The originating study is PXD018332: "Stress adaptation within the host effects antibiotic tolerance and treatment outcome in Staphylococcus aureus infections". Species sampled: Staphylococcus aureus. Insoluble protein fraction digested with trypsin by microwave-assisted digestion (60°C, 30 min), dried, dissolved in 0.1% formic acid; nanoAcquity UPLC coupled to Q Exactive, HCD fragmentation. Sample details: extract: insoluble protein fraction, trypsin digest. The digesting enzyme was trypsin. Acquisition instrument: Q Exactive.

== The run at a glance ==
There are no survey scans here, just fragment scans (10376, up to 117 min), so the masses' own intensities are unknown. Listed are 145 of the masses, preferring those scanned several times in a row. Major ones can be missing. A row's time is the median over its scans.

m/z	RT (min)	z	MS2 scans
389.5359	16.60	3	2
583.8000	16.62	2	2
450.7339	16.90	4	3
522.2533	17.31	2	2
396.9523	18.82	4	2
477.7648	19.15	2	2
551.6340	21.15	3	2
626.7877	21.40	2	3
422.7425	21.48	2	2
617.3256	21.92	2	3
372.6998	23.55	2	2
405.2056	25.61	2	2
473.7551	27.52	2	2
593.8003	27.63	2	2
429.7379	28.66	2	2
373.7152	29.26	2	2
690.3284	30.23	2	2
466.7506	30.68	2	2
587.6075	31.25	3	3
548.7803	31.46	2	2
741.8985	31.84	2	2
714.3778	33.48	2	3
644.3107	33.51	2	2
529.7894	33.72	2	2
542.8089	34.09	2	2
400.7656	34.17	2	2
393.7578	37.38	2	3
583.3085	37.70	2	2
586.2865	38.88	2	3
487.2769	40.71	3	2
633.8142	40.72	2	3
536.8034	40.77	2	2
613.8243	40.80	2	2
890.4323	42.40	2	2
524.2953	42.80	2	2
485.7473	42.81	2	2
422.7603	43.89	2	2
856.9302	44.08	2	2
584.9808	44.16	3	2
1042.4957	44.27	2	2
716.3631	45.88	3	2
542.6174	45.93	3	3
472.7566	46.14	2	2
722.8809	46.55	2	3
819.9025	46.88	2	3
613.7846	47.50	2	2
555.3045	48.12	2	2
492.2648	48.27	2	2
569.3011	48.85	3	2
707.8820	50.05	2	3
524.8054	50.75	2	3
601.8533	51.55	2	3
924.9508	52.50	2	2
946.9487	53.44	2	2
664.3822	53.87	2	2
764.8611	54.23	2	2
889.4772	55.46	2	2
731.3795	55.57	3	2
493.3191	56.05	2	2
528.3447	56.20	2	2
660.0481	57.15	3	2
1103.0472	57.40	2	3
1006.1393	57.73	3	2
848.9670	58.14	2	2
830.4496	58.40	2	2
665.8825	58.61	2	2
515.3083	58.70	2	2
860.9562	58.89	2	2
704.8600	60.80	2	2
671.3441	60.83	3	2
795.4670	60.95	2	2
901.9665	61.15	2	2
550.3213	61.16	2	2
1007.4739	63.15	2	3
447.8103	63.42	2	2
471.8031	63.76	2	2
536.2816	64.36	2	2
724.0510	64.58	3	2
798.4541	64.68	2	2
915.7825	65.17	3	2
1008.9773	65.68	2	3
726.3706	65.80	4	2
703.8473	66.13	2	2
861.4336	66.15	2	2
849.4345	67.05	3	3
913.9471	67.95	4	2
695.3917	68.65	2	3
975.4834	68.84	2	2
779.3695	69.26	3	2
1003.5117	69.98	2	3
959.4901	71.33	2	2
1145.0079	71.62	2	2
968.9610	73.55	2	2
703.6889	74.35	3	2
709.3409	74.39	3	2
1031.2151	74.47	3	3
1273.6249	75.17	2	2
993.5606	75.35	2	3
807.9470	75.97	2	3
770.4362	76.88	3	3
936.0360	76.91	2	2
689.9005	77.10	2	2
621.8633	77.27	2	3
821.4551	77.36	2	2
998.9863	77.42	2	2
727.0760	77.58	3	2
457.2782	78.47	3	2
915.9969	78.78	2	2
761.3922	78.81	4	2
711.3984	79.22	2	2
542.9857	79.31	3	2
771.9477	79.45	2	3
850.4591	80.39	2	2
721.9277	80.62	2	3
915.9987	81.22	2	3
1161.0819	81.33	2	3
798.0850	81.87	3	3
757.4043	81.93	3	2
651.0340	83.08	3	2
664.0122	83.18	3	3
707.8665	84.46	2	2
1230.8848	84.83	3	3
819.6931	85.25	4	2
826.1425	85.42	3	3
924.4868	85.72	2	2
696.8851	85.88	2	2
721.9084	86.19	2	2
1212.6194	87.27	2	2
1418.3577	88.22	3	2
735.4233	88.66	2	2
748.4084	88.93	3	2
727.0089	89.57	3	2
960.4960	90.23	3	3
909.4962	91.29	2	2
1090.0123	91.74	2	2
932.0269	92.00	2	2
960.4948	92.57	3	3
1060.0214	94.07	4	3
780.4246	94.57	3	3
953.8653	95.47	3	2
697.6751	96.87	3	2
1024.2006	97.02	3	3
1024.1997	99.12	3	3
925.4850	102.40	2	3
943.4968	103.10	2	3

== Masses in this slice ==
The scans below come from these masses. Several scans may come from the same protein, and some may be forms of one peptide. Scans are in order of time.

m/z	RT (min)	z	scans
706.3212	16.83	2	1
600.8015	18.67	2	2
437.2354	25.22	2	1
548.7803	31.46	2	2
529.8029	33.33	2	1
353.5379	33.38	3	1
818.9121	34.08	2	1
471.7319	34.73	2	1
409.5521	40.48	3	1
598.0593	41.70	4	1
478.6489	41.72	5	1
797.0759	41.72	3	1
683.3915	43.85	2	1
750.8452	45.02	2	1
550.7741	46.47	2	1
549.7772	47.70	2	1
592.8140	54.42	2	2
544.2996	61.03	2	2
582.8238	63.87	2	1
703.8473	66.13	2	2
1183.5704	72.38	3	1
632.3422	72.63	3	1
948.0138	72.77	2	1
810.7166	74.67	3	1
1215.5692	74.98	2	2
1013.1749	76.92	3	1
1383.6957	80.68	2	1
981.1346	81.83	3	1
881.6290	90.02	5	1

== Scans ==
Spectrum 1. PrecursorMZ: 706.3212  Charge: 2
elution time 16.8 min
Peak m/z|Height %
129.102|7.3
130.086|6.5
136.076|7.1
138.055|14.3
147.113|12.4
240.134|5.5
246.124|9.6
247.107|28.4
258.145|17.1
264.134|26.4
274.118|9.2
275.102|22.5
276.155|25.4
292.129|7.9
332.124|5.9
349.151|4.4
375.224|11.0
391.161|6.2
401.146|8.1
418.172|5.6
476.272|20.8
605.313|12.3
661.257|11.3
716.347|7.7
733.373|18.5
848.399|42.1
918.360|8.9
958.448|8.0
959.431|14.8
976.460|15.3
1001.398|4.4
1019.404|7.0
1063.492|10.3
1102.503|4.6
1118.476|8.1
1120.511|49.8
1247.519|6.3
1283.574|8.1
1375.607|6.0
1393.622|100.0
Annotated peaks:
147.113	y1
276.155	y2
375.224	y3
476.272	y4
605.313	y5
733.373	y6
848.399	y7
976.460	y8
1063.492	y9
1120.511	y10
1283.574	y11
292.129	b2
349.151	b3
129.102	y1-H2O
130.086	y1-NH3
258.145	y2-H2O
716.347	y6-NH3
958.448	y8-H2O
959.431	y8-NH3
1102.503	y10-H2O
274.118	b2-H2O
275.102	b2-NH3
332.124	b3-NH3
418.172	b4-H2O
661.257	b6-H2O
918.360	b8-H2O
1019.404	b9-H2O
1118.476	b10-H2O
1247.519	b11-H2O
264.134	a2
136.076	imm Y
Likeliest peptide: QYGSQDQETVEK (high, 99%)
Protein: Threonine--tRNA ligase (thrS, P67584)

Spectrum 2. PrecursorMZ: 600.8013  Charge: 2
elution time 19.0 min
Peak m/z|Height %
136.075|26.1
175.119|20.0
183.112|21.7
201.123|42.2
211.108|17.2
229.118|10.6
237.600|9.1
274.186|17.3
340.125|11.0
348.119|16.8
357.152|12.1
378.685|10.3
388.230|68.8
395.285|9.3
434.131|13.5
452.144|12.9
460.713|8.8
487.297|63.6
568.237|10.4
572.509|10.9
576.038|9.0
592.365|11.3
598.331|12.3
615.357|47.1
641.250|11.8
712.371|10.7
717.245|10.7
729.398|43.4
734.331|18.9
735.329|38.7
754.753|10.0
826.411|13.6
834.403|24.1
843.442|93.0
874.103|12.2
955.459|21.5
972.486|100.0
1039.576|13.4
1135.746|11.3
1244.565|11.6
Annotated peaks:
175.119	y1
274.186	y2
388.230	y3
487.297	y4
615.357	y5
729.398	y6
843.442	y7
972.486	y8
229.118	b2
598.331	y5-NH3
712.371	y6-NH3
826.411	y7-NH3
955.459	y8-NH3
211.108	b2-H2O
568.237	b5-H2O
201.123	a2
357.152	internal NNQ
Likeliest peptide: EVENNQVNVR (high, 99%)
Protein: Threonine--tRNA ligase (thrS, P67584)

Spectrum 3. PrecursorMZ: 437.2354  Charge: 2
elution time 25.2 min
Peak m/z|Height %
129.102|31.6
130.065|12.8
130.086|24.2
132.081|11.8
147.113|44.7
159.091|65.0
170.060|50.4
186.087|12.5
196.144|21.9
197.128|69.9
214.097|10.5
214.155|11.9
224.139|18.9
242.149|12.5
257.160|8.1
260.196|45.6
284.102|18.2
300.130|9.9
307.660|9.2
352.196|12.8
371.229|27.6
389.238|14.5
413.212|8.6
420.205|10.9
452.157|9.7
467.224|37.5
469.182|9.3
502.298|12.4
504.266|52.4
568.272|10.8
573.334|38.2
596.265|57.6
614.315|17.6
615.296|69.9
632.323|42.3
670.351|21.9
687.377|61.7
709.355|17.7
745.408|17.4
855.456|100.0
Annotated peaks:
147.113	y1
260.196	y2
389.238	y3
504.266	y4
632.323	y5
745.408	y6
242.149	b2
129.102	y1-H2O
130.086	y1-NH3
371.229	y3-H2O
614.315	y5-H2O
615.296	y5-NH3
307.660	y5-H2O++
224.139	b2-H2O
352.196	b3-H2O
467.224	b4-H2O
596.265	b5-H2O
709.355	b6-H2O
214.155	a2
Likeliest peptide: QLQDELK (high, 99%)
Protein: Threonine--tRNA ligase (thrS, P67584)

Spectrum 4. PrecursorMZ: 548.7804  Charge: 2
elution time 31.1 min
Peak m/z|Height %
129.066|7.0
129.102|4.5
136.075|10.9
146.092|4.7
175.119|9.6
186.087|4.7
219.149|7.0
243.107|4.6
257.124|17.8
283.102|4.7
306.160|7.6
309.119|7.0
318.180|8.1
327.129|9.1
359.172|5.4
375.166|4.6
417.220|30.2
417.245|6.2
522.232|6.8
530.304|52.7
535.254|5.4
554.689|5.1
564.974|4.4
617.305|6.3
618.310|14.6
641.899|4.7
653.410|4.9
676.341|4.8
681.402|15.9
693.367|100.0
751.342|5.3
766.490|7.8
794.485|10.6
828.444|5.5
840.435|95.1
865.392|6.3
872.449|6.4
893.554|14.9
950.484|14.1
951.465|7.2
Annotated peaks:
175.119	y1
417.220	y3
530.304	y4
693.367	y5
840.435	y6
129.066	b2
257.124	b3
676.341	y5-NH3
951.465	y7-NH3
186.087	internal GQ
243.107	internal NQ
136.075	imm Y
Likeliest peptide: AGQFYINQR (high, 99%)
Protein: Small ribosomal subunit protein uS2 (rpsB, P66543)

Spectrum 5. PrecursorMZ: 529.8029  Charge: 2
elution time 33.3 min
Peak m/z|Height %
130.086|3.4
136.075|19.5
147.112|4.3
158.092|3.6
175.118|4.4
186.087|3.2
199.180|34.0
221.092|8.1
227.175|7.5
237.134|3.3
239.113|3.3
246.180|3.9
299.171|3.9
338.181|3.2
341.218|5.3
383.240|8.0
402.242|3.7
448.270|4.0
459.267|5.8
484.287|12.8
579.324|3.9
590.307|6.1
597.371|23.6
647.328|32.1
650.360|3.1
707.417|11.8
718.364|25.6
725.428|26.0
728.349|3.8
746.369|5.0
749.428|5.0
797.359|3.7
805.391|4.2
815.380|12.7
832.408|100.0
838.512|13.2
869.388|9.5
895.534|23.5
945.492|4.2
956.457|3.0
Annotated peaks:
147.112	y1
246.180	y2
383.240	y3
484.287	y4
597.371	y5
725.428	y6
838.512	y7
895.534	y8
448.270	y8++
221.092	b2
130.086	y1-NH3
707.417	y6-H2O
299.171	internal GIQ
338.181	internal THV
136.075	imm Y
Likeliest peptide: YGIQLTHVK (high, 99%)
Protein: Coproporphyrin III ferrochelatase (cpfC, P64124)
Further peaks fit a co-eluting peptide: LINAGMNVAR, charge 2, m/z 529.79; its peaks: y1 175.118, b2 227.175, b3 341.218, y4 459.267, y5 590.307, y6 647.328, y7 718.364, y8 832.408, y9 945.492

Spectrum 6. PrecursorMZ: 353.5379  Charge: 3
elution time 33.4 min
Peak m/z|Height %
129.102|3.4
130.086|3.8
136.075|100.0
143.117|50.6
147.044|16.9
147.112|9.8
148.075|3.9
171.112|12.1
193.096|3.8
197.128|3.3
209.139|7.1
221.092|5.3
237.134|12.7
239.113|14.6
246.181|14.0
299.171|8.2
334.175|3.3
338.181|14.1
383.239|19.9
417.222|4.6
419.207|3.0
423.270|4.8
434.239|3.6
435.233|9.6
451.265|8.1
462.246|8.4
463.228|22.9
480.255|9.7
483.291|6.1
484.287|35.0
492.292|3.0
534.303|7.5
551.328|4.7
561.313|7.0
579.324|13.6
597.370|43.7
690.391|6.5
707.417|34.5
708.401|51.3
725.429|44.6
The same neutral mass as scan 5, in a different charge state and at about the same time. Recurring here: that scan's b2, y1, y2, y3, y4, y5 and y6.
Annotated peaks:
147.112	y1
246.181	y2
383.239	y3
484.287	y4
597.370	y5
725.429	y6
221.092	b2
334.175	b3
129.102	y1-H2O
130.086	y1-NH3
707.417	y6-H2O
708.401	y6-NH3
193.096	a2
143.117	internal GI-CO
171.112	internal GI
209.139	internal HV-CO
237.134	internal HV
239.113	internal TH
299.171	internal GIQ
338.181	internal THV
451.265	internal LTHV
480.255	internal QLTH
136.075	imm Y
Likeliest peptide: YGIQLTHVK (high, 99%)
Protein: Coproporphyrin III ferrochelatase (cpfC, P64124)

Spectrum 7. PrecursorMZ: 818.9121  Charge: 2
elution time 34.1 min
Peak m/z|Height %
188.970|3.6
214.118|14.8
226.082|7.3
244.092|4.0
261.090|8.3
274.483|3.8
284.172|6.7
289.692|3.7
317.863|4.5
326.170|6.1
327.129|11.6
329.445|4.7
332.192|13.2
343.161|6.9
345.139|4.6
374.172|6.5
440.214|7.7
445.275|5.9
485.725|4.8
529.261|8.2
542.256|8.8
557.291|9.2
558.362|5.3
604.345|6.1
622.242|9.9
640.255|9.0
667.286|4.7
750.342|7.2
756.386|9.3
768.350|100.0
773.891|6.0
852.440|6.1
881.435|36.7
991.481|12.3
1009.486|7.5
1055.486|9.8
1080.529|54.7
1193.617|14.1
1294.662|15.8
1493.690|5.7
Annotated peaks:
284.172	y2
542.256	y4
768.350	y6
881.435	y7
1009.486	y8
1080.529	y9
1193.617	y10
1294.662	y11
214.118	b2
343.161	b3
557.291	b5
756.386	b7
750.342	y6-H2O
991.481	y8-H2O
852.440	b8-NH3
226.082	internal NE-H2O
244.092	internal NE
327.129	internal NET-H2O
345.139	internal NET
622.242	internal PEEEH
Likeliest peptide: VNETLAQIPEEEHK (high, 99%)
Protein: Coproporphyrin III ferrochelatase (cpfC, P64124)

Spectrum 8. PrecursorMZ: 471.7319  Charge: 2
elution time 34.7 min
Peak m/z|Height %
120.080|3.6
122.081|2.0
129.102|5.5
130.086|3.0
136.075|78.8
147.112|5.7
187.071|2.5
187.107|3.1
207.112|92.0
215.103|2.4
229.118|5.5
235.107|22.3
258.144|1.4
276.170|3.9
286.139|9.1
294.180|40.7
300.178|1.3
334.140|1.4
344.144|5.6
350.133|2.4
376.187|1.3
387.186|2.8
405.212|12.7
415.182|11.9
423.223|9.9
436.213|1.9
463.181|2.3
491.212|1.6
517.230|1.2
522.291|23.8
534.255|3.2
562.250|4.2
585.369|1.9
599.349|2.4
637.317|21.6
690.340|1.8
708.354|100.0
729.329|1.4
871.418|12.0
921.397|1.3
Annotated peaks:
147.112	y1
294.180	y2
423.223	y3
522.291	y4
637.317	y5
708.354	y6
871.418	y7
436.213	y7++
235.107	b2
129.102	y1-H2O
130.086	y1-NH3
276.170	y2-H2O
405.212	y3-H2O
690.340	y6-H2O
207.112	a2
187.071	internal AD
187.107	internal DV-CO
215.103	internal DV
229.118	internal VE
286.139	internal ADV
344.144	internal DVE
350.133	internal YAD
376.187	internal VEF
415.182	internal ADVE
491.212	internal DVEF
120.080	imm F
136.075	imm Y
Likeliest peptide: AYADVEFK (high, 99%)
Protein: Coproporphyrin III ferrochelatase (cpfC, P64124)

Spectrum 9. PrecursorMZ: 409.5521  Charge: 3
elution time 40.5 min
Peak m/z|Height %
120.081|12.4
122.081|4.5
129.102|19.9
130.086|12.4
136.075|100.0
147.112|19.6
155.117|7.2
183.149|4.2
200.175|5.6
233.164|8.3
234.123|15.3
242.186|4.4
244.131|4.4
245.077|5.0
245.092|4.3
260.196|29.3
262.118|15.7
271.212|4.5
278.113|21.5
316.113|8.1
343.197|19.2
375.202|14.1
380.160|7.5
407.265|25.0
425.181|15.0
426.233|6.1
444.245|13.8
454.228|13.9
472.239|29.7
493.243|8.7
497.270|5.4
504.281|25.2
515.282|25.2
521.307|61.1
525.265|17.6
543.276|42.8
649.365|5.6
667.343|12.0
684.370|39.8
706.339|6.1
Annotated peaks:
147.112	y1
260.196	y2
407.265	y3
521.307	y4
684.370	y5
343.197	b3
472.239	b4
543.276	b5
706.339	b6
129.102	y1-H2O
130.086	y1-NH3
242.186	y2-H2O
504.281	y4-NH3
667.343	y5-NH3
454.228	b4-H2O
525.265	b5-H2O
200.175	a2
444.245	a4
515.282	a5
234.123	internal NF-CO
245.077	internal DE
262.118	internal NF
278.113	internal YN
316.113	internal DEA
375.202	internal NFL
425.181	internal YNF
120.081	imm F
136.075	imm Y
Likeliest peptide: KVDEAYNFLK (high, 99%)
Protein: Small ribosomal subunit protein uS2 (rpsB, P66543)

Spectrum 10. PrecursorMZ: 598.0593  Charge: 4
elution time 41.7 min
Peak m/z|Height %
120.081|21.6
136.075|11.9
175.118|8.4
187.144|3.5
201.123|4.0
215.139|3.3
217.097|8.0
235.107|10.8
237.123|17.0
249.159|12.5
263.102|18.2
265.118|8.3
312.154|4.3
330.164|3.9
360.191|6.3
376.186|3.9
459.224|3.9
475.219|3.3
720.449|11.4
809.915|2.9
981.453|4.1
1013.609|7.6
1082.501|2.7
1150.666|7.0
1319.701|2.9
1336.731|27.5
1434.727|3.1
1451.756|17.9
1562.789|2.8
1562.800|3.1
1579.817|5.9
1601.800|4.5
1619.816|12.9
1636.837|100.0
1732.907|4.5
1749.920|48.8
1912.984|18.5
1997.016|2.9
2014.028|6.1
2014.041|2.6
Annotated peaks:
175.118	y1
720.449	y6
1013.609	y8
1150.666	y9
1336.731	y11
1451.756	y12
1579.817	y13
1636.837	y14
1749.920	y15
1912.984	y16
2014.041	y17
263.102	b2
376.186	b3
1319.701	y11-NH3
1434.727	y12-NH3
1562.789	y13-NH3
1619.816	y14-NH3
809.915	y14-H2O++
1732.907	y15-NH3
1997.016	y17-NH3
459.224	b4-H2O
235.107	a2
187.144	internal LT-CO
215.139	internal LT
237.123	internal TY-CO
265.118	internal TY
312.154	internal DLT-H2O
330.164	internal DLT
120.081	imm F
136.075	imm Y
Likeliest peptide: FDLTYIGQDGEHHRPVVIHR (high, 99%)
Protein: Threonine--tRNA ligase (thrS, P67584)

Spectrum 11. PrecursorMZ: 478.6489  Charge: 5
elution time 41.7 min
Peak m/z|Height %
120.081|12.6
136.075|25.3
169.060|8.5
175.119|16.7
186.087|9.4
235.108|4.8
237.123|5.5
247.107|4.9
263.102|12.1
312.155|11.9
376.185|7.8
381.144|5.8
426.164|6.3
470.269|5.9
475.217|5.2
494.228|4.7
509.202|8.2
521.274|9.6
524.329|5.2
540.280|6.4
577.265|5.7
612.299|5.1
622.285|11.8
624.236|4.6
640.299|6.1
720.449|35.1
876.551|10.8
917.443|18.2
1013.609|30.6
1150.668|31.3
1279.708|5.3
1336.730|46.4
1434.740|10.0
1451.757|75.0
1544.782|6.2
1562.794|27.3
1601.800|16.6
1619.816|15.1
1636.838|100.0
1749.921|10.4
The same neutral mass as scan 10, at another charge and at about the same time. The peaks in common include scan 10's y1, y6, y8, y9, y11, y12, y14 and y15.
Annotated peaks:
175.119	y1
524.329	y4
720.449	y6
876.551	y7
1013.609	y8
1150.668	y9
1279.708	y10
1336.730	y11
1451.757	y12
1636.838	y14
1749.921	y15
263.102	b2
376.185	b3
640.299	b5
1434.740	y12-NH3
1562.794	y13-NH3
1619.816	y14-NH3
622.285	b5-H2O
235.108	a2
612.299	a5
186.087	internal GQ
120.081	imm F
136.075	imm Y
Likeliest peptide: FDLTYIGQDGEHHRPVVIHR (high, 99%)
Protein: Threonine--tRNA ligase (thrS, P67584)

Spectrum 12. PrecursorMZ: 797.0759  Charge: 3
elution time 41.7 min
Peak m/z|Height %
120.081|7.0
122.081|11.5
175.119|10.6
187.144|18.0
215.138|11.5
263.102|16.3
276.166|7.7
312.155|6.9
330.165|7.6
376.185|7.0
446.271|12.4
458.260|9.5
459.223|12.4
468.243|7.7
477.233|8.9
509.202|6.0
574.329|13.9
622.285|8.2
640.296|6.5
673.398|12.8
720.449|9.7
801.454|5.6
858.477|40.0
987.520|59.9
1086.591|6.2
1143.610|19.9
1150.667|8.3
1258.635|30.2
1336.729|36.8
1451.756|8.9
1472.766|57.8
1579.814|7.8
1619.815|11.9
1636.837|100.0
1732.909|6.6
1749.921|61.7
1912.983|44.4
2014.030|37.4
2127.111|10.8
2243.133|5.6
Same neutral mass as scan 10, in a different charge state and at about the same time. Recurring here: scan 10's y9, y11, y12, y13, y14, y15, y16 and y17.
Annotated peaks:
175.119	y1
720.449	y6
1150.667	y9
1336.729	y11
1451.756	y12
1579.814	y13
1636.837	y14
1749.921	y15
1912.983	y16
2014.030	y17
2127.111	y18
263.102	b2
376.185	b3
477.233	b4
640.296	b5
1619.815	y14-NH3
459.223	b4-H2O
622.285	b5-H2O
187.144	internal LT-CO
215.138	internal LT
312.155	internal DLT-H2O
330.165	internal DLT
120.081	imm F
Likeliest peptide: FDLTYIGQDGEHHRPVVIHR (high, 99%)
Protein: Threonine--tRNA ligase (thrS, P67584)

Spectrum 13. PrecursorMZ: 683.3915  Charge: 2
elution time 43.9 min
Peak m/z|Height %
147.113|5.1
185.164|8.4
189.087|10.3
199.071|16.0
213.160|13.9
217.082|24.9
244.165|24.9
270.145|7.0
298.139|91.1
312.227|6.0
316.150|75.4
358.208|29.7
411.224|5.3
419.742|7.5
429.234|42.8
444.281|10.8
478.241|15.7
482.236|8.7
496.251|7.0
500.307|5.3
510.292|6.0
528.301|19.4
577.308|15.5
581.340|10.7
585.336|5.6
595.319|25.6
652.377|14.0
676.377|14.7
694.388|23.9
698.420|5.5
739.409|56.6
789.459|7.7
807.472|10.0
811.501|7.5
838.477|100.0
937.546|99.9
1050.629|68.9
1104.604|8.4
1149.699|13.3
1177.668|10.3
Annotated peaks:
147.113	y1
244.165	y2
444.281	y4
581.340	y5
652.377	y6
739.409	y7
838.477	y8
419.742	y8++
937.546	y9
1050.629	y10
1149.699	y11
217.082	b2
316.150	b3
429.234	b4
528.301	b5
199.071	b2-H2O
298.139	b3-H2O
411.224	b4-H2O
510.292	b5-H2O
1104.604	b11-H2O
189.087	a2
500.307	a5
185.164	internal VL-CO
213.160	internal VL
312.227	internal VLV
Likeliest peptide: DTVLVVSAHSLPK (high, 99%)
Protein: Coproporphyrin III ferrochelatase (cpfC, P64124)

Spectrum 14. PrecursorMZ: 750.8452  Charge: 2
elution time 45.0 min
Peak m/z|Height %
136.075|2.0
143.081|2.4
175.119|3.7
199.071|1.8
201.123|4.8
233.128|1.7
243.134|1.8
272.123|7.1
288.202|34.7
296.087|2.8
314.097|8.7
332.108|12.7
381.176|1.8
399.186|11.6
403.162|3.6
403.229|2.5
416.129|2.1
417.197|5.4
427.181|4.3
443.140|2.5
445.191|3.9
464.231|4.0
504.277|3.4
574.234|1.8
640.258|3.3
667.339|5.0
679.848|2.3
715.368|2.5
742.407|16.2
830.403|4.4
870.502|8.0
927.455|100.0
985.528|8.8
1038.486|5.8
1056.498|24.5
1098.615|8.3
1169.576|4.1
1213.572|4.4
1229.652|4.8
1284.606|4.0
Annotated peaks:
175.119	y1
288.202	y2
403.229	y3
504.277	y4
667.339	y5
830.403	y6
927.455	y7
464.231	y7++
1056.498	y8
1169.576	y9
1284.606	y10
332.108	b3
445.191	b4
574.234	b5
1038.486	y8-H2O
199.071	b2-H2O
314.097	b3-H2O
427.181	b4-H2O
417.197	a4
243.134	internal IE
640.258	internal PYYTD
136.075	imm Y
Likeliest peptide: ESDIEPYYTDIR (high, 99%)
Protein: Coproporphyrin III ferrochelatase (cpfC, P64124)
Further peaks fit a co-eluting peptide: AAEMLDKPIEDLR, charge 2, m/z 750.89; its peaks: b2 143.081, b3 272.123, b4 403.162, y6 742.407, y7 870.502, y8 985.528, y9 1098.615, b11 1213.572, y10 1229.652

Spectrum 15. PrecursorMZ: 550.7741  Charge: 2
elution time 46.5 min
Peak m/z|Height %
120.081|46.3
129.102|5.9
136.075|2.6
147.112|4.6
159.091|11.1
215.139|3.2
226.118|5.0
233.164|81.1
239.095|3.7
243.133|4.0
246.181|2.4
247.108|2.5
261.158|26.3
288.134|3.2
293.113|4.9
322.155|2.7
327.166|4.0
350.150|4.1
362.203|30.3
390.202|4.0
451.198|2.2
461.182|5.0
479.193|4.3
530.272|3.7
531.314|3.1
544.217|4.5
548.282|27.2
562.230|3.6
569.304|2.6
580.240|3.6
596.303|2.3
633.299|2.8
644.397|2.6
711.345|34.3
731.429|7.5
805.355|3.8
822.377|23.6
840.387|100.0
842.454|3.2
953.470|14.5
Annotated peaks:
147.112	y1
362.203	y3
548.282	y4
711.345	y5
953.470	y7
261.158	b2
390.202	b3
840.387	b6
129.102	y1-H2O
530.272	y4-H2O
822.377	b6-H2O
233.164	a2
215.139	internal IE-CO
243.133	internal IE
288.134	internal WT
293.113	internal EY
322.155	internal YW-CO
350.150	internal YW
451.198	internal YWT
461.182	internal EYW-H2O
479.193	internal EYW
580.240	internal EYWT
120.081	imm F
136.075	imm Y
159.091	imm W
Likeliest peptide: FIEYWTNK (high, 99%)
Protein: Coproporphyrin III ferrochelatase (cpfC, P64124)

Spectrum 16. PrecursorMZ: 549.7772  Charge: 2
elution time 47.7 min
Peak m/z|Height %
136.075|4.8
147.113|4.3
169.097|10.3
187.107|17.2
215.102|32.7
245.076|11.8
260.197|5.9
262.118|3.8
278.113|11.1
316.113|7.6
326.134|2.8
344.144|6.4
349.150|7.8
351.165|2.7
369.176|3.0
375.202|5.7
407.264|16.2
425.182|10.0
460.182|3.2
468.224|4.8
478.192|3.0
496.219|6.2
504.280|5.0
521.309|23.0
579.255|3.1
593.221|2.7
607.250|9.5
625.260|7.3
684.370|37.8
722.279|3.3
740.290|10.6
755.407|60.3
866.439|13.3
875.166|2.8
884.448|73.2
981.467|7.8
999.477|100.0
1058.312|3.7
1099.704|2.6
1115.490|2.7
Relative to scan 9, the neutral mass is about 128.09 Da lighter. The peaks in common include scan 9's y1, y2, y3, y4 and y5. Moved by the same mass: scan 9's b3 to 215.102 (b2 here), b4 to 344.144 (b3 here).
Annotated peaks:
147.113	y1
260.197	y2
407.264	y3
521.309	y4
684.370	y5
755.407	y6
884.448	y7
999.477	y8
215.102	b2
344.144	b3
504.280	y4-NH3
866.439	y7-H2O
981.467	y8-H2O
326.134	b3-H2O
187.107	a2
245.076	internal DE
262.118	internal NF
278.113	internal YN
316.113	internal DEA
349.150	internal AYN
375.202	internal NFL
425.182	internal YNF
478.192	internal EAYN
496.219	internal AYNF
136.075	imm Y
Likeliest peptide: VDEAYNFLK (high, 99%)
Protein: Small ribosomal subunit protein uS2 (rpsB, P66543)

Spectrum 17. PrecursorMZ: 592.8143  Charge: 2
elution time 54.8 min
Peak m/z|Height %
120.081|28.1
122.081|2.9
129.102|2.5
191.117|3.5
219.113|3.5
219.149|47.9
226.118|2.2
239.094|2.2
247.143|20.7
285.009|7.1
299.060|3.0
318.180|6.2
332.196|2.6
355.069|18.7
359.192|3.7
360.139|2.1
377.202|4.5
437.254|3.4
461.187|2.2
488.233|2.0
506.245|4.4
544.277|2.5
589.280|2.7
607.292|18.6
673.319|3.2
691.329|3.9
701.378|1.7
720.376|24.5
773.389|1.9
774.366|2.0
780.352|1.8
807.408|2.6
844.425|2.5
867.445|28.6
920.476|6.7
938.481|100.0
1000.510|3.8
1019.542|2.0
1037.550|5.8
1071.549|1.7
Annotated peaks:
377.202	y3
506.245	y4
607.292	y5
720.376	y6
867.445	y7
938.481	y8
1037.550	y9
247.143	b2
318.180	b3
129.102	y1-H2O
359.192	y3-H2O
488.233	y4-H2O
589.280	y5-H2O
920.476	y8-H2O
1019.542	y9-H2O
219.149	a2
191.117	internal AF-CO
219.113	internal AF
332.196	internal AFL
360.139	internal TEE
461.187	internal TEET
120.081	imm F
Likeliest peptide: FVAFLTEETK (high, 99%)
Protein: Threonine--tRNA ligase (thrS, P67584)

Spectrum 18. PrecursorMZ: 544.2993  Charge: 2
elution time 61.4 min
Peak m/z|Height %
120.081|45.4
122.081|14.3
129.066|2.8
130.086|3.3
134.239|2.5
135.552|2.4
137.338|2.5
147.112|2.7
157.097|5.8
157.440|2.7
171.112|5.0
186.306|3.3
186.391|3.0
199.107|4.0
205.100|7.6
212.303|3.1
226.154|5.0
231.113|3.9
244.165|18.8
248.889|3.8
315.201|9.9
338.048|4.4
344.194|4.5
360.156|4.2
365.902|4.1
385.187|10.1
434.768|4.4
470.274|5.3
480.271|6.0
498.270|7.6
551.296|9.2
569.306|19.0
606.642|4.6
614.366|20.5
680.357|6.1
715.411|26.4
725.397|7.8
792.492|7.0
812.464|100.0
Annotated peaks:
147.112	y1
244.165	y2
315.201	y3
614.366	y5
715.411	y6
812.464	y7
480.271	y8++
129.066	b2
130.086	y1-NH3
226.154	y2-H2O
171.112	internal PT-CO
199.107	internal PT
385.187	internal PTW
498.270	internal PTWL
569.306	internal PTWLA
120.081	imm F
Likeliest peptide: GAFPTWLAPK (high, 99%)
Protein: Threonine--tRNA ligase (thrS, P67584)

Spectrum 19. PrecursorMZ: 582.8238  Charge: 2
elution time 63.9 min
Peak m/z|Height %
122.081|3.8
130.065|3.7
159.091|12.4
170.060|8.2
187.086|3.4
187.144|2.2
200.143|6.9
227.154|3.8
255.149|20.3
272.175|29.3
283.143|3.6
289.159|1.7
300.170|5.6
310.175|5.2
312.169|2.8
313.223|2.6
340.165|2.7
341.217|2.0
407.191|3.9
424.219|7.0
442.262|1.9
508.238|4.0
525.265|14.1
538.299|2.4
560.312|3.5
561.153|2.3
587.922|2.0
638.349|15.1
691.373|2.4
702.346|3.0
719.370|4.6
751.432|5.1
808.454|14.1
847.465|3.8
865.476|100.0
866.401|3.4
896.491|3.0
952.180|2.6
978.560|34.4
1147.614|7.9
Annotated peaks:
310.175	y2
424.219	y3
525.265	y4
638.349	y5
751.432	y6
808.454	y7
865.476	y8
978.560	y9
300.170	b2
407.191	y3-NH3
508.238	y4-NH3
847.465	y8-H2O
272.175	a2
341.217	internal LGGL
442.262	internal LLTN
159.091	imm W
Likeliest peptide: WLGGLLTNYK (medium, 80%) / WLGGILTNYK (very low, 15%)
Mass alone cannot separate the I and L versions.
Protein: Small ribosomal subunit protein uS2 (rpsB, P66543)

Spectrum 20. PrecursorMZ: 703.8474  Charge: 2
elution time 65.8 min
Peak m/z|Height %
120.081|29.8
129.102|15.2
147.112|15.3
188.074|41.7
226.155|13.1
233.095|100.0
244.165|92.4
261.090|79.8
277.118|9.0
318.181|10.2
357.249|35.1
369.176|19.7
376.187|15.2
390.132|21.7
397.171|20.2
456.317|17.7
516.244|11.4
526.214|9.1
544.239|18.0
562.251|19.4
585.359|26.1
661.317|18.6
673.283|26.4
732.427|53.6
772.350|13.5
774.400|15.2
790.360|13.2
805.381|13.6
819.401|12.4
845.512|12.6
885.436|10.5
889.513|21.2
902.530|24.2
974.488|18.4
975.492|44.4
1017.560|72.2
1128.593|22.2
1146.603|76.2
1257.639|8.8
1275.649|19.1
Annotated peaks:
147.112	y1
244.165	y2
357.249	y3
456.317	y4
585.359	y5
732.427	y6
845.512	y7
902.530	y8
1017.560	y9
1146.603	y10
1275.649	y11
261.090	b2
390.132	b3
129.102	y1-H2O
226.155	y2-H2O
1128.593	y10-H2O
1257.639	y11-H2O
233.095	a2
277.118	internal FE
318.181	internal GLF
376.187	internal FEV
120.081	imm F
Likeliest peptide: MEEDGLFEVLPK (high, 99%)
Protein: Small ribosomal subunit protein uS2 (rpsB, P66543)

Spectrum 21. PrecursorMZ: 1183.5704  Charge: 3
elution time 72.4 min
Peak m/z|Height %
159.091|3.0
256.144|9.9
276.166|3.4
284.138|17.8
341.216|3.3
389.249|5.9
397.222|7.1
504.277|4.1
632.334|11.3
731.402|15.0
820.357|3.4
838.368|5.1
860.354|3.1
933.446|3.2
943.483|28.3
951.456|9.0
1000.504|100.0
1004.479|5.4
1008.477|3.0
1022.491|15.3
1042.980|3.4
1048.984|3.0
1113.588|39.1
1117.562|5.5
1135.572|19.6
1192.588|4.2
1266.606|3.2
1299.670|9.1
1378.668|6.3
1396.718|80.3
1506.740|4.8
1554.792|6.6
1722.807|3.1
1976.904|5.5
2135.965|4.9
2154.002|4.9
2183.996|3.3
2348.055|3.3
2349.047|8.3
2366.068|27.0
Annotated peaks:
276.166	y2
389.249	y3
504.277	y4
632.334	y5
731.402	y6
943.483	y8
1000.504	y9
1113.588	y10
1299.670	y11
1396.718	y12
1554.792	y14
838.368	b7
951.456	b8
1022.491	b9
1135.572	b10
1192.588	b11
1378.668	b12
1506.740	b13
1722.807	b15
2154.002	y20-NH3
820.357	b7-H2O
933.446	b8-H2O
1004.479	b9-H2O
1117.562	b10-H2O
1976.904	b18-H2O
2135.965	b20-NH3
1266.606	b23-NH3++
256.144	internal PW-CO
284.138	internal PW
397.222	internal PWL
159.091	imm W
Likeliest peptide: EQSNIEHIAIGWQSEGNTGTPWLGPDVQDLTR (high, 99%)
Protein: Coproporphyrin III ferrochelatase (cpfC, P64124)

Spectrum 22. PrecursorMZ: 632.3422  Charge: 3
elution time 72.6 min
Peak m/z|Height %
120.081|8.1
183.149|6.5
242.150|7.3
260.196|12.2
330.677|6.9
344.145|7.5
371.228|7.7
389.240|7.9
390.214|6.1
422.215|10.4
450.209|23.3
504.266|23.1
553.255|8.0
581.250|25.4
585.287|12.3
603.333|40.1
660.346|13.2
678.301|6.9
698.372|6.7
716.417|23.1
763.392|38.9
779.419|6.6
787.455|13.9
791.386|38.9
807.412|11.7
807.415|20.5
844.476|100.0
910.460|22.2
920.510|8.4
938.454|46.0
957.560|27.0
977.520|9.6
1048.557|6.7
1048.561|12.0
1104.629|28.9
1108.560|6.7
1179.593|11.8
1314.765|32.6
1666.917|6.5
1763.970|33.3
Annotated peaks:
260.196	y2
389.240	y3
504.266	y4
603.333	y5
716.417	y6
787.455	y7
844.476	y8
957.560	y9
1104.629	y10
1314.765	y12
1666.917	y15
1763.970	y16
581.250	b5
678.301	b6
791.386	b7
938.454	b8
1108.560	b10
1179.593	b11
371.228	y3-H2O
553.255	a5
763.392	a7
910.460	a8
242.150	internal IGA
344.145	internal VDE
450.209	internal PNTH
660.346	internal PNTHPL
120.081	imm F
Likeliest peptide: MPNTHPLFIGAIVDEIK (high, 99%)
Protein: Coproporphyrin III ferrochelatase (cpfC, P64124)

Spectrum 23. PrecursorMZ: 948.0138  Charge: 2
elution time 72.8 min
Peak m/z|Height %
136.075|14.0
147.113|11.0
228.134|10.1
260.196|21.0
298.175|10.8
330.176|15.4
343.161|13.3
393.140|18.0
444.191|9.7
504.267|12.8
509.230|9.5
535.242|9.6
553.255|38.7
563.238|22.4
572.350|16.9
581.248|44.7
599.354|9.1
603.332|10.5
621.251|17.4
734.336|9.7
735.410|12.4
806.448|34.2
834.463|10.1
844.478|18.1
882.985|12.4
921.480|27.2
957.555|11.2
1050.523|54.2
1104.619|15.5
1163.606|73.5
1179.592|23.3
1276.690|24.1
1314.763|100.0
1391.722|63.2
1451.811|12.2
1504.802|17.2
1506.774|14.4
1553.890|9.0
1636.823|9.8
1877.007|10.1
The same neutral mass as scan 22, at another charge and at about the same time. Shared peaks include that scan's b11, y2, y4, y5, y8, y9, y10 and y12.
Annotated peaks:
147.113	y1
260.196	y2
504.267	y4
603.332	y5
844.478	y8
957.555	y9
1104.619	y10
1314.763	y12
1451.811	y13
444.191	b4
581.248	b5
1179.592	b11
1506.774	b14
563.238	b5-H2O
553.255	a5
599.354	internal PLFIGA
Likeliest peptide: MPNTHPLFIGAIVDEIK (fairly high, 90%)
Protein: Coproporphyrin III ferrochelatase (cpfC, P64124)

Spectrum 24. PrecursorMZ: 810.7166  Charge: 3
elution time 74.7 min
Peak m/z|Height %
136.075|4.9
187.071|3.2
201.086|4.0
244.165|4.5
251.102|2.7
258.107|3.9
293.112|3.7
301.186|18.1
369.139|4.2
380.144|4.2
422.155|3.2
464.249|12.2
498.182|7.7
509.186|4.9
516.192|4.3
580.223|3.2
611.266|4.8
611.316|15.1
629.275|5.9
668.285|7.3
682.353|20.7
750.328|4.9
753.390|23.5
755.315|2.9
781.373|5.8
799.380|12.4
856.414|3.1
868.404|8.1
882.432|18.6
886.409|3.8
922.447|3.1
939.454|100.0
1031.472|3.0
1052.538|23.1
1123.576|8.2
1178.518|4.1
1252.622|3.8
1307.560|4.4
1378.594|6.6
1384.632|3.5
Annotated peaks:
244.165	y2
301.186	y3
464.249	y4
611.316	y5
682.353	y6
753.390	y7
882.432	y8
939.454	y9
1052.538	y10
1123.576	y11
1252.622	y12
201.086	b2
516.192	b5
629.275	b6
799.380	b8
886.409	b9
1178.518	b11
1307.560	b12
1378.594	b13
369.139	b4-H2O
498.182	b5-H2O
611.266	b6-H2O
668.285	b7-H2O
781.373	b8-H2O
868.404	b9-H2O
1031.472	b10-H2O
187.071	internal AD
251.102	internal SY
258.107	internal AAD
293.112	internal YE
380.144	internal SYE
422.155	internal YEE
509.186	internal SYEE
136.075	imm Y
Likeliest peptide: EAADELGLSYEEAIGEAAFYGPK (high, 99%)
Protein: Threonine--tRNA ligase (thrS, P67584)

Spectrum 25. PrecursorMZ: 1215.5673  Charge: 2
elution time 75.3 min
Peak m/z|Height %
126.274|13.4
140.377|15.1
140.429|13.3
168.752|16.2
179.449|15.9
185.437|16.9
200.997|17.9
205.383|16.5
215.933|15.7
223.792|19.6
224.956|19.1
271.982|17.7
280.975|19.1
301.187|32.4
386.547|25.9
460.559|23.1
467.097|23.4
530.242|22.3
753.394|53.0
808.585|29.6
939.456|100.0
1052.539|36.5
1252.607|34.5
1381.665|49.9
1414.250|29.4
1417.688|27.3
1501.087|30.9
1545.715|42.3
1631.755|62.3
Same neutral mass as scan 24, in a different charge state. Recurring here: scan 24's y3, y7, y9 and y10.
Annotated peaks:
301.187	y3
753.394	y7
939.456	y9
1052.539	y10
1381.665	y13
1631.755	y15
Likeliest peptide: EAADELGLSYEEAIGEAAFYGPK (fairly high, 90%)
Protein: Threonine--tRNA ligase (thrS, P67584)

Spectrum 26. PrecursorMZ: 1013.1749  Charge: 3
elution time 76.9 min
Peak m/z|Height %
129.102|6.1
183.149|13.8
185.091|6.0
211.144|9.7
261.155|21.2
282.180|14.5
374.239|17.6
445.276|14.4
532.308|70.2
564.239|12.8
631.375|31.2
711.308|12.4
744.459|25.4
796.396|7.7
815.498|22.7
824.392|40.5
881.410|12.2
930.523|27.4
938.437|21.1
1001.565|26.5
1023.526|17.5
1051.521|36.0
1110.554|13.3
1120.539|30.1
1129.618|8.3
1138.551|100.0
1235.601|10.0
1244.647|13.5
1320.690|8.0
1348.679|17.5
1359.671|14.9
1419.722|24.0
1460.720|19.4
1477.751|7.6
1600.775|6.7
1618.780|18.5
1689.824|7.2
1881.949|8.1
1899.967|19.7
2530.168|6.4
Annotated peaks:
261.155	y2
374.239	y3
445.276	y4
532.308	y5
631.375	y6
744.459	y7
815.498	y8
930.523	y9
1001.565	y10
1129.618	y11
1244.647	y12
1359.671	y13
1460.720	y14
1618.780	y16
1689.824	y17
1899.967	y19
564.239	b4
711.308	b5
824.392	b6
881.410	b7
938.437	b8
1051.521	b9
1138.551	b10
1235.601	b11
1348.679	b12
1419.722	b13
129.102	y1-H2O
1600.775	y16-H2O
1881.949	y19-H2O
1120.539	b10-H2O
796.396	a6
1023.526	a9
1110.554	a10
1320.690	a12
183.149	internal PL-CO
185.091	internal SP
211.144	internal PL
282.180	internal PLA
Likeliest peptide: DRYEFIGGLSPLAGTTDDQADALVSALNK (high, 99%)
Protein: Coproporphyrin III ferrochelatase (cpfC, P64124)

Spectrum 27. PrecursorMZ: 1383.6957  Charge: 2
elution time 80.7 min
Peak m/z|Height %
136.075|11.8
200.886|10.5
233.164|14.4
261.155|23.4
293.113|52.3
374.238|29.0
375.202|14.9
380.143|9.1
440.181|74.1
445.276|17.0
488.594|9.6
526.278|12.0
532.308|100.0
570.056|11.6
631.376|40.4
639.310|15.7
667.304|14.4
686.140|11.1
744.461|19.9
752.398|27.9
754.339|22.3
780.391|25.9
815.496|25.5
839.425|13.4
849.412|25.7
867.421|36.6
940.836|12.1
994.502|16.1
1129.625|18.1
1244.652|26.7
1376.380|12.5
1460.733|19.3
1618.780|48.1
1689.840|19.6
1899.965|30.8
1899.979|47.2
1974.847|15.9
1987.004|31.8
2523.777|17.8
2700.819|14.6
Relative to scan 26, the neutral mass is about 271.13 Da lighter. The peaks in common include that scan's y7, y8, y11, y12, y14, y16, y17 and y19. Shifted by that mass: scan 26's b4 to 293.113 (b2 here), b5 to 440.181 (b3 here), b8 to 667.304 (b6 here), b9 to 780.391 (b7 here), b10 to 867.421 (b8 here).
Annotated peaks:
261.155	y2
374.238	y3
445.276	y4
532.308	y5
631.376	y6
744.461	y7
815.496	y8
1129.625	y11
1244.652	y12
1460.733	y14
1618.780	y16
1689.840	y17
1899.965	y19
1987.004	y20
293.113	b2
440.181	b3
667.304	b6
780.391	b7
867.421	b8
849.412	b8-H2O
639.310	a6
752.398	a7
839.425	a8
375.202	internal FIGG
136.075	imm Y
Likeliest peptide: YEFIGGLSPLAGTTDDQADALVSALNK (high, 99%)
Protein: Coproporphyrin III ferrochelatase (cpfC, P64124)

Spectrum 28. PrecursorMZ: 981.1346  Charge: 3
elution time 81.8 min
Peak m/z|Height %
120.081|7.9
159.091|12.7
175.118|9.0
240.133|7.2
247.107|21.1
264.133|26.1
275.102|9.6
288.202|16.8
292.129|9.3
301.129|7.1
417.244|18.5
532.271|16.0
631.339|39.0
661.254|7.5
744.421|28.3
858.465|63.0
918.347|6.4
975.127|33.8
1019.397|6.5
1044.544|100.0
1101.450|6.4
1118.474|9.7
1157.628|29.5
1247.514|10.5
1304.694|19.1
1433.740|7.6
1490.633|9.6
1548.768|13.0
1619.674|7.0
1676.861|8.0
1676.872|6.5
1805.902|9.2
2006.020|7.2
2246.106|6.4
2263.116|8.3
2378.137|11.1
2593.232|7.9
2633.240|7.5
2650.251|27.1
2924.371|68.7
Relative to scan 1, this peptide measures about 1529.75 Da heavier. Shared peaks include scan 1's b2. Shifted by that mass: that scan's y1 to 1676.861 (y13 here), y2 to 1805.902 (y14 here), y4 to 2006.020 (y16 here), y6 to 2263.116 (y18 here), y7 to 2378.137 (y19 here).
Annotated peaks:
175.118	y1
288.202	y2
417.244	y3
532.271	y4
631.339	y5
744.421	y6
858.465	y7
1044.544	y8
1157.628	y9
1304.694	y10
1433.740	y11
1548.768	y12
1676.861	y13
1805.902	y14
2006.020	y16
2263.116	y18
2378.137	y19
2593.232	y21
2650.251	y22
292.129	b2
2246.106	y18-NH3
2633.240	y22-NH3
275.102	b2-NH3
661.254	b6-H2O
1019.397	b9-H2O
1118.474	b10-H2O
1247.514	b11-H2O
1490.633	b13-H2O
1619.674	b14-H2O
264.133	a2
975.127	p-H2O+++
301.129	internal WN
120.081	imm F
159.091	imm W
Likeliest peptide: QYGSQDQETVEKDEFIWNLVDEIR (high, 99%)
Protein: Threonine--tRNA ligase (thrS, P67584)

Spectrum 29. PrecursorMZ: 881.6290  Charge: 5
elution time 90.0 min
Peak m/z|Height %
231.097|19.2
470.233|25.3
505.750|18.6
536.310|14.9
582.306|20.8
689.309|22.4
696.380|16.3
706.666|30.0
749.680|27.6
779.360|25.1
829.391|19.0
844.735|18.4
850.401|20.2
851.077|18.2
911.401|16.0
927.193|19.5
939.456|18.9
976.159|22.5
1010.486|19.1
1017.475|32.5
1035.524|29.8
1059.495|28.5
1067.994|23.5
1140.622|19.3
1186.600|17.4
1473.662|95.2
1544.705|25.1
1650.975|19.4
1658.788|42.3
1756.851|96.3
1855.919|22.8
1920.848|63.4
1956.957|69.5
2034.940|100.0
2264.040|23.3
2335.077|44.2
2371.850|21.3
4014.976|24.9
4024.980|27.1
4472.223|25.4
Annotated peaks:
1473.662	y13
1544.705	y14
829.391	y15++
1756.851	y16
1855.919	y17
1956.957	y18
1035.524	y19++
582.306	b5
939.456	b8
470.233	b8++
1010.486	b9
505.750	b9++
1920.848	b17
1017.475	b18++
1067.994	b19++
2264.040	b20
2335.077	b21
850.401	b23+++
1059.495	b19-NH3++
231.097	internal TE
Likeliest peptide: HISPFIEDAVEQMHNDGITEAITVVLAPHYSSFSVGSYDK (fairly high, 90%)
Protein: Coproporphyrin III ferrochelatase (cpfC, P64124)

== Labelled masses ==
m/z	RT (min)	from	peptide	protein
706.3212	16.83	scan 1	QYGSQDQETVEK	thrS
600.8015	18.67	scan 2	EVENNQVNVR	thrS
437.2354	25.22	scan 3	QLQDELK	thrS
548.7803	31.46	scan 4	AGQFYINQR	rpsB
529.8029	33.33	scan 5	YGIQLTHVK	cpfC
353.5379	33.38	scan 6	YGIQLTHVK	cpfC
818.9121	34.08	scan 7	VNETLAQIPEEEHK	cpfC
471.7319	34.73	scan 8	AYADVEFK	cpfC
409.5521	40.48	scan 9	KVDEAYNFLK	rpsB
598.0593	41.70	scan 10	FDLTYIGQDGEHHRPVVIHR	thrS
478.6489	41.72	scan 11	FDLTYIGQDGEHHRPVVIHR	thrS
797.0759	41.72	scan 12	FDLTYIGQDGEHHRPVVIHR	thrS
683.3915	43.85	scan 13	DTVLVVSAHSLPK	cpfC
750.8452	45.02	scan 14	ESDIEPYYTDIR	cpfC
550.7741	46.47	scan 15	FIEYWTNK	cpfC
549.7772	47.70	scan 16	VDEAYNFLK	rpsB
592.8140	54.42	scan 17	FVAFLTEETK	thrS
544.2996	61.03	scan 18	GAFPTWLAPK	thrS
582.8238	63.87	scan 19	WLGGLLTNYK (I or L uncertain)	rpsB
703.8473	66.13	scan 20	MEEDGLFEVLPK	rpsB
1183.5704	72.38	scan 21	EQSNIEHIAIGWQSEGNTGTPWLGPDVQDLTR	cpfC
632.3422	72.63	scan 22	MPNTHPLFIGAIVDEIK	cpfC
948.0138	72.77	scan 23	MPNTHPLFIGAIVDEIK	cpfC
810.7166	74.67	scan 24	EAADELGLSYEEAIGEAAFYGPK	thrS
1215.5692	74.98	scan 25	EAADELGLSYEEAIGEAAFYGPK	thrS
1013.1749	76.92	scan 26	DRYEFIGGLSPLAGTTDDQADALVSALNK	cpfC
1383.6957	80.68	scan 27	YEFIGGLSPLAGTTDDQADALVSALNK	cpfC
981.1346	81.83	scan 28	QYGSQDQETVEKDEFIWNLVDEIR	thrS
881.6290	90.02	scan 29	HISPFIEDAVEQMHNDGITEAITVVLAPHYSSFSVGSYDK	cpfC

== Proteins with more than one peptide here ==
- Scans 1, 2, 3, 10, 11, 12, 17, 18, 24, 25 and 28: 8 peptides of Threonine--tRNA ligase (thrS, P67584). These scans cover residues 449-471, 499-518, 527-546, 564-570 and 607-640 of its 645 residues.
- Scans 4, 9, 16, 19 and 20: 5 peptides of Small ribosomal subunit protein uS2 (rpsB, P66543). These scans cover residues 49-58, 87-105 and 120-131 of its 255 residues.
- Scans 5, 6, 7, 8, 13, 14, 15, 21, 22, 23, 26, 27 and 29: 11 peptides of Coproporphyrin III ferrochelatase (cpfC, P64124). These scans cover residues 18-29, 44-80, 87-126, 135-143, 151-185, 208-239 and 288-304 of its 307 residues.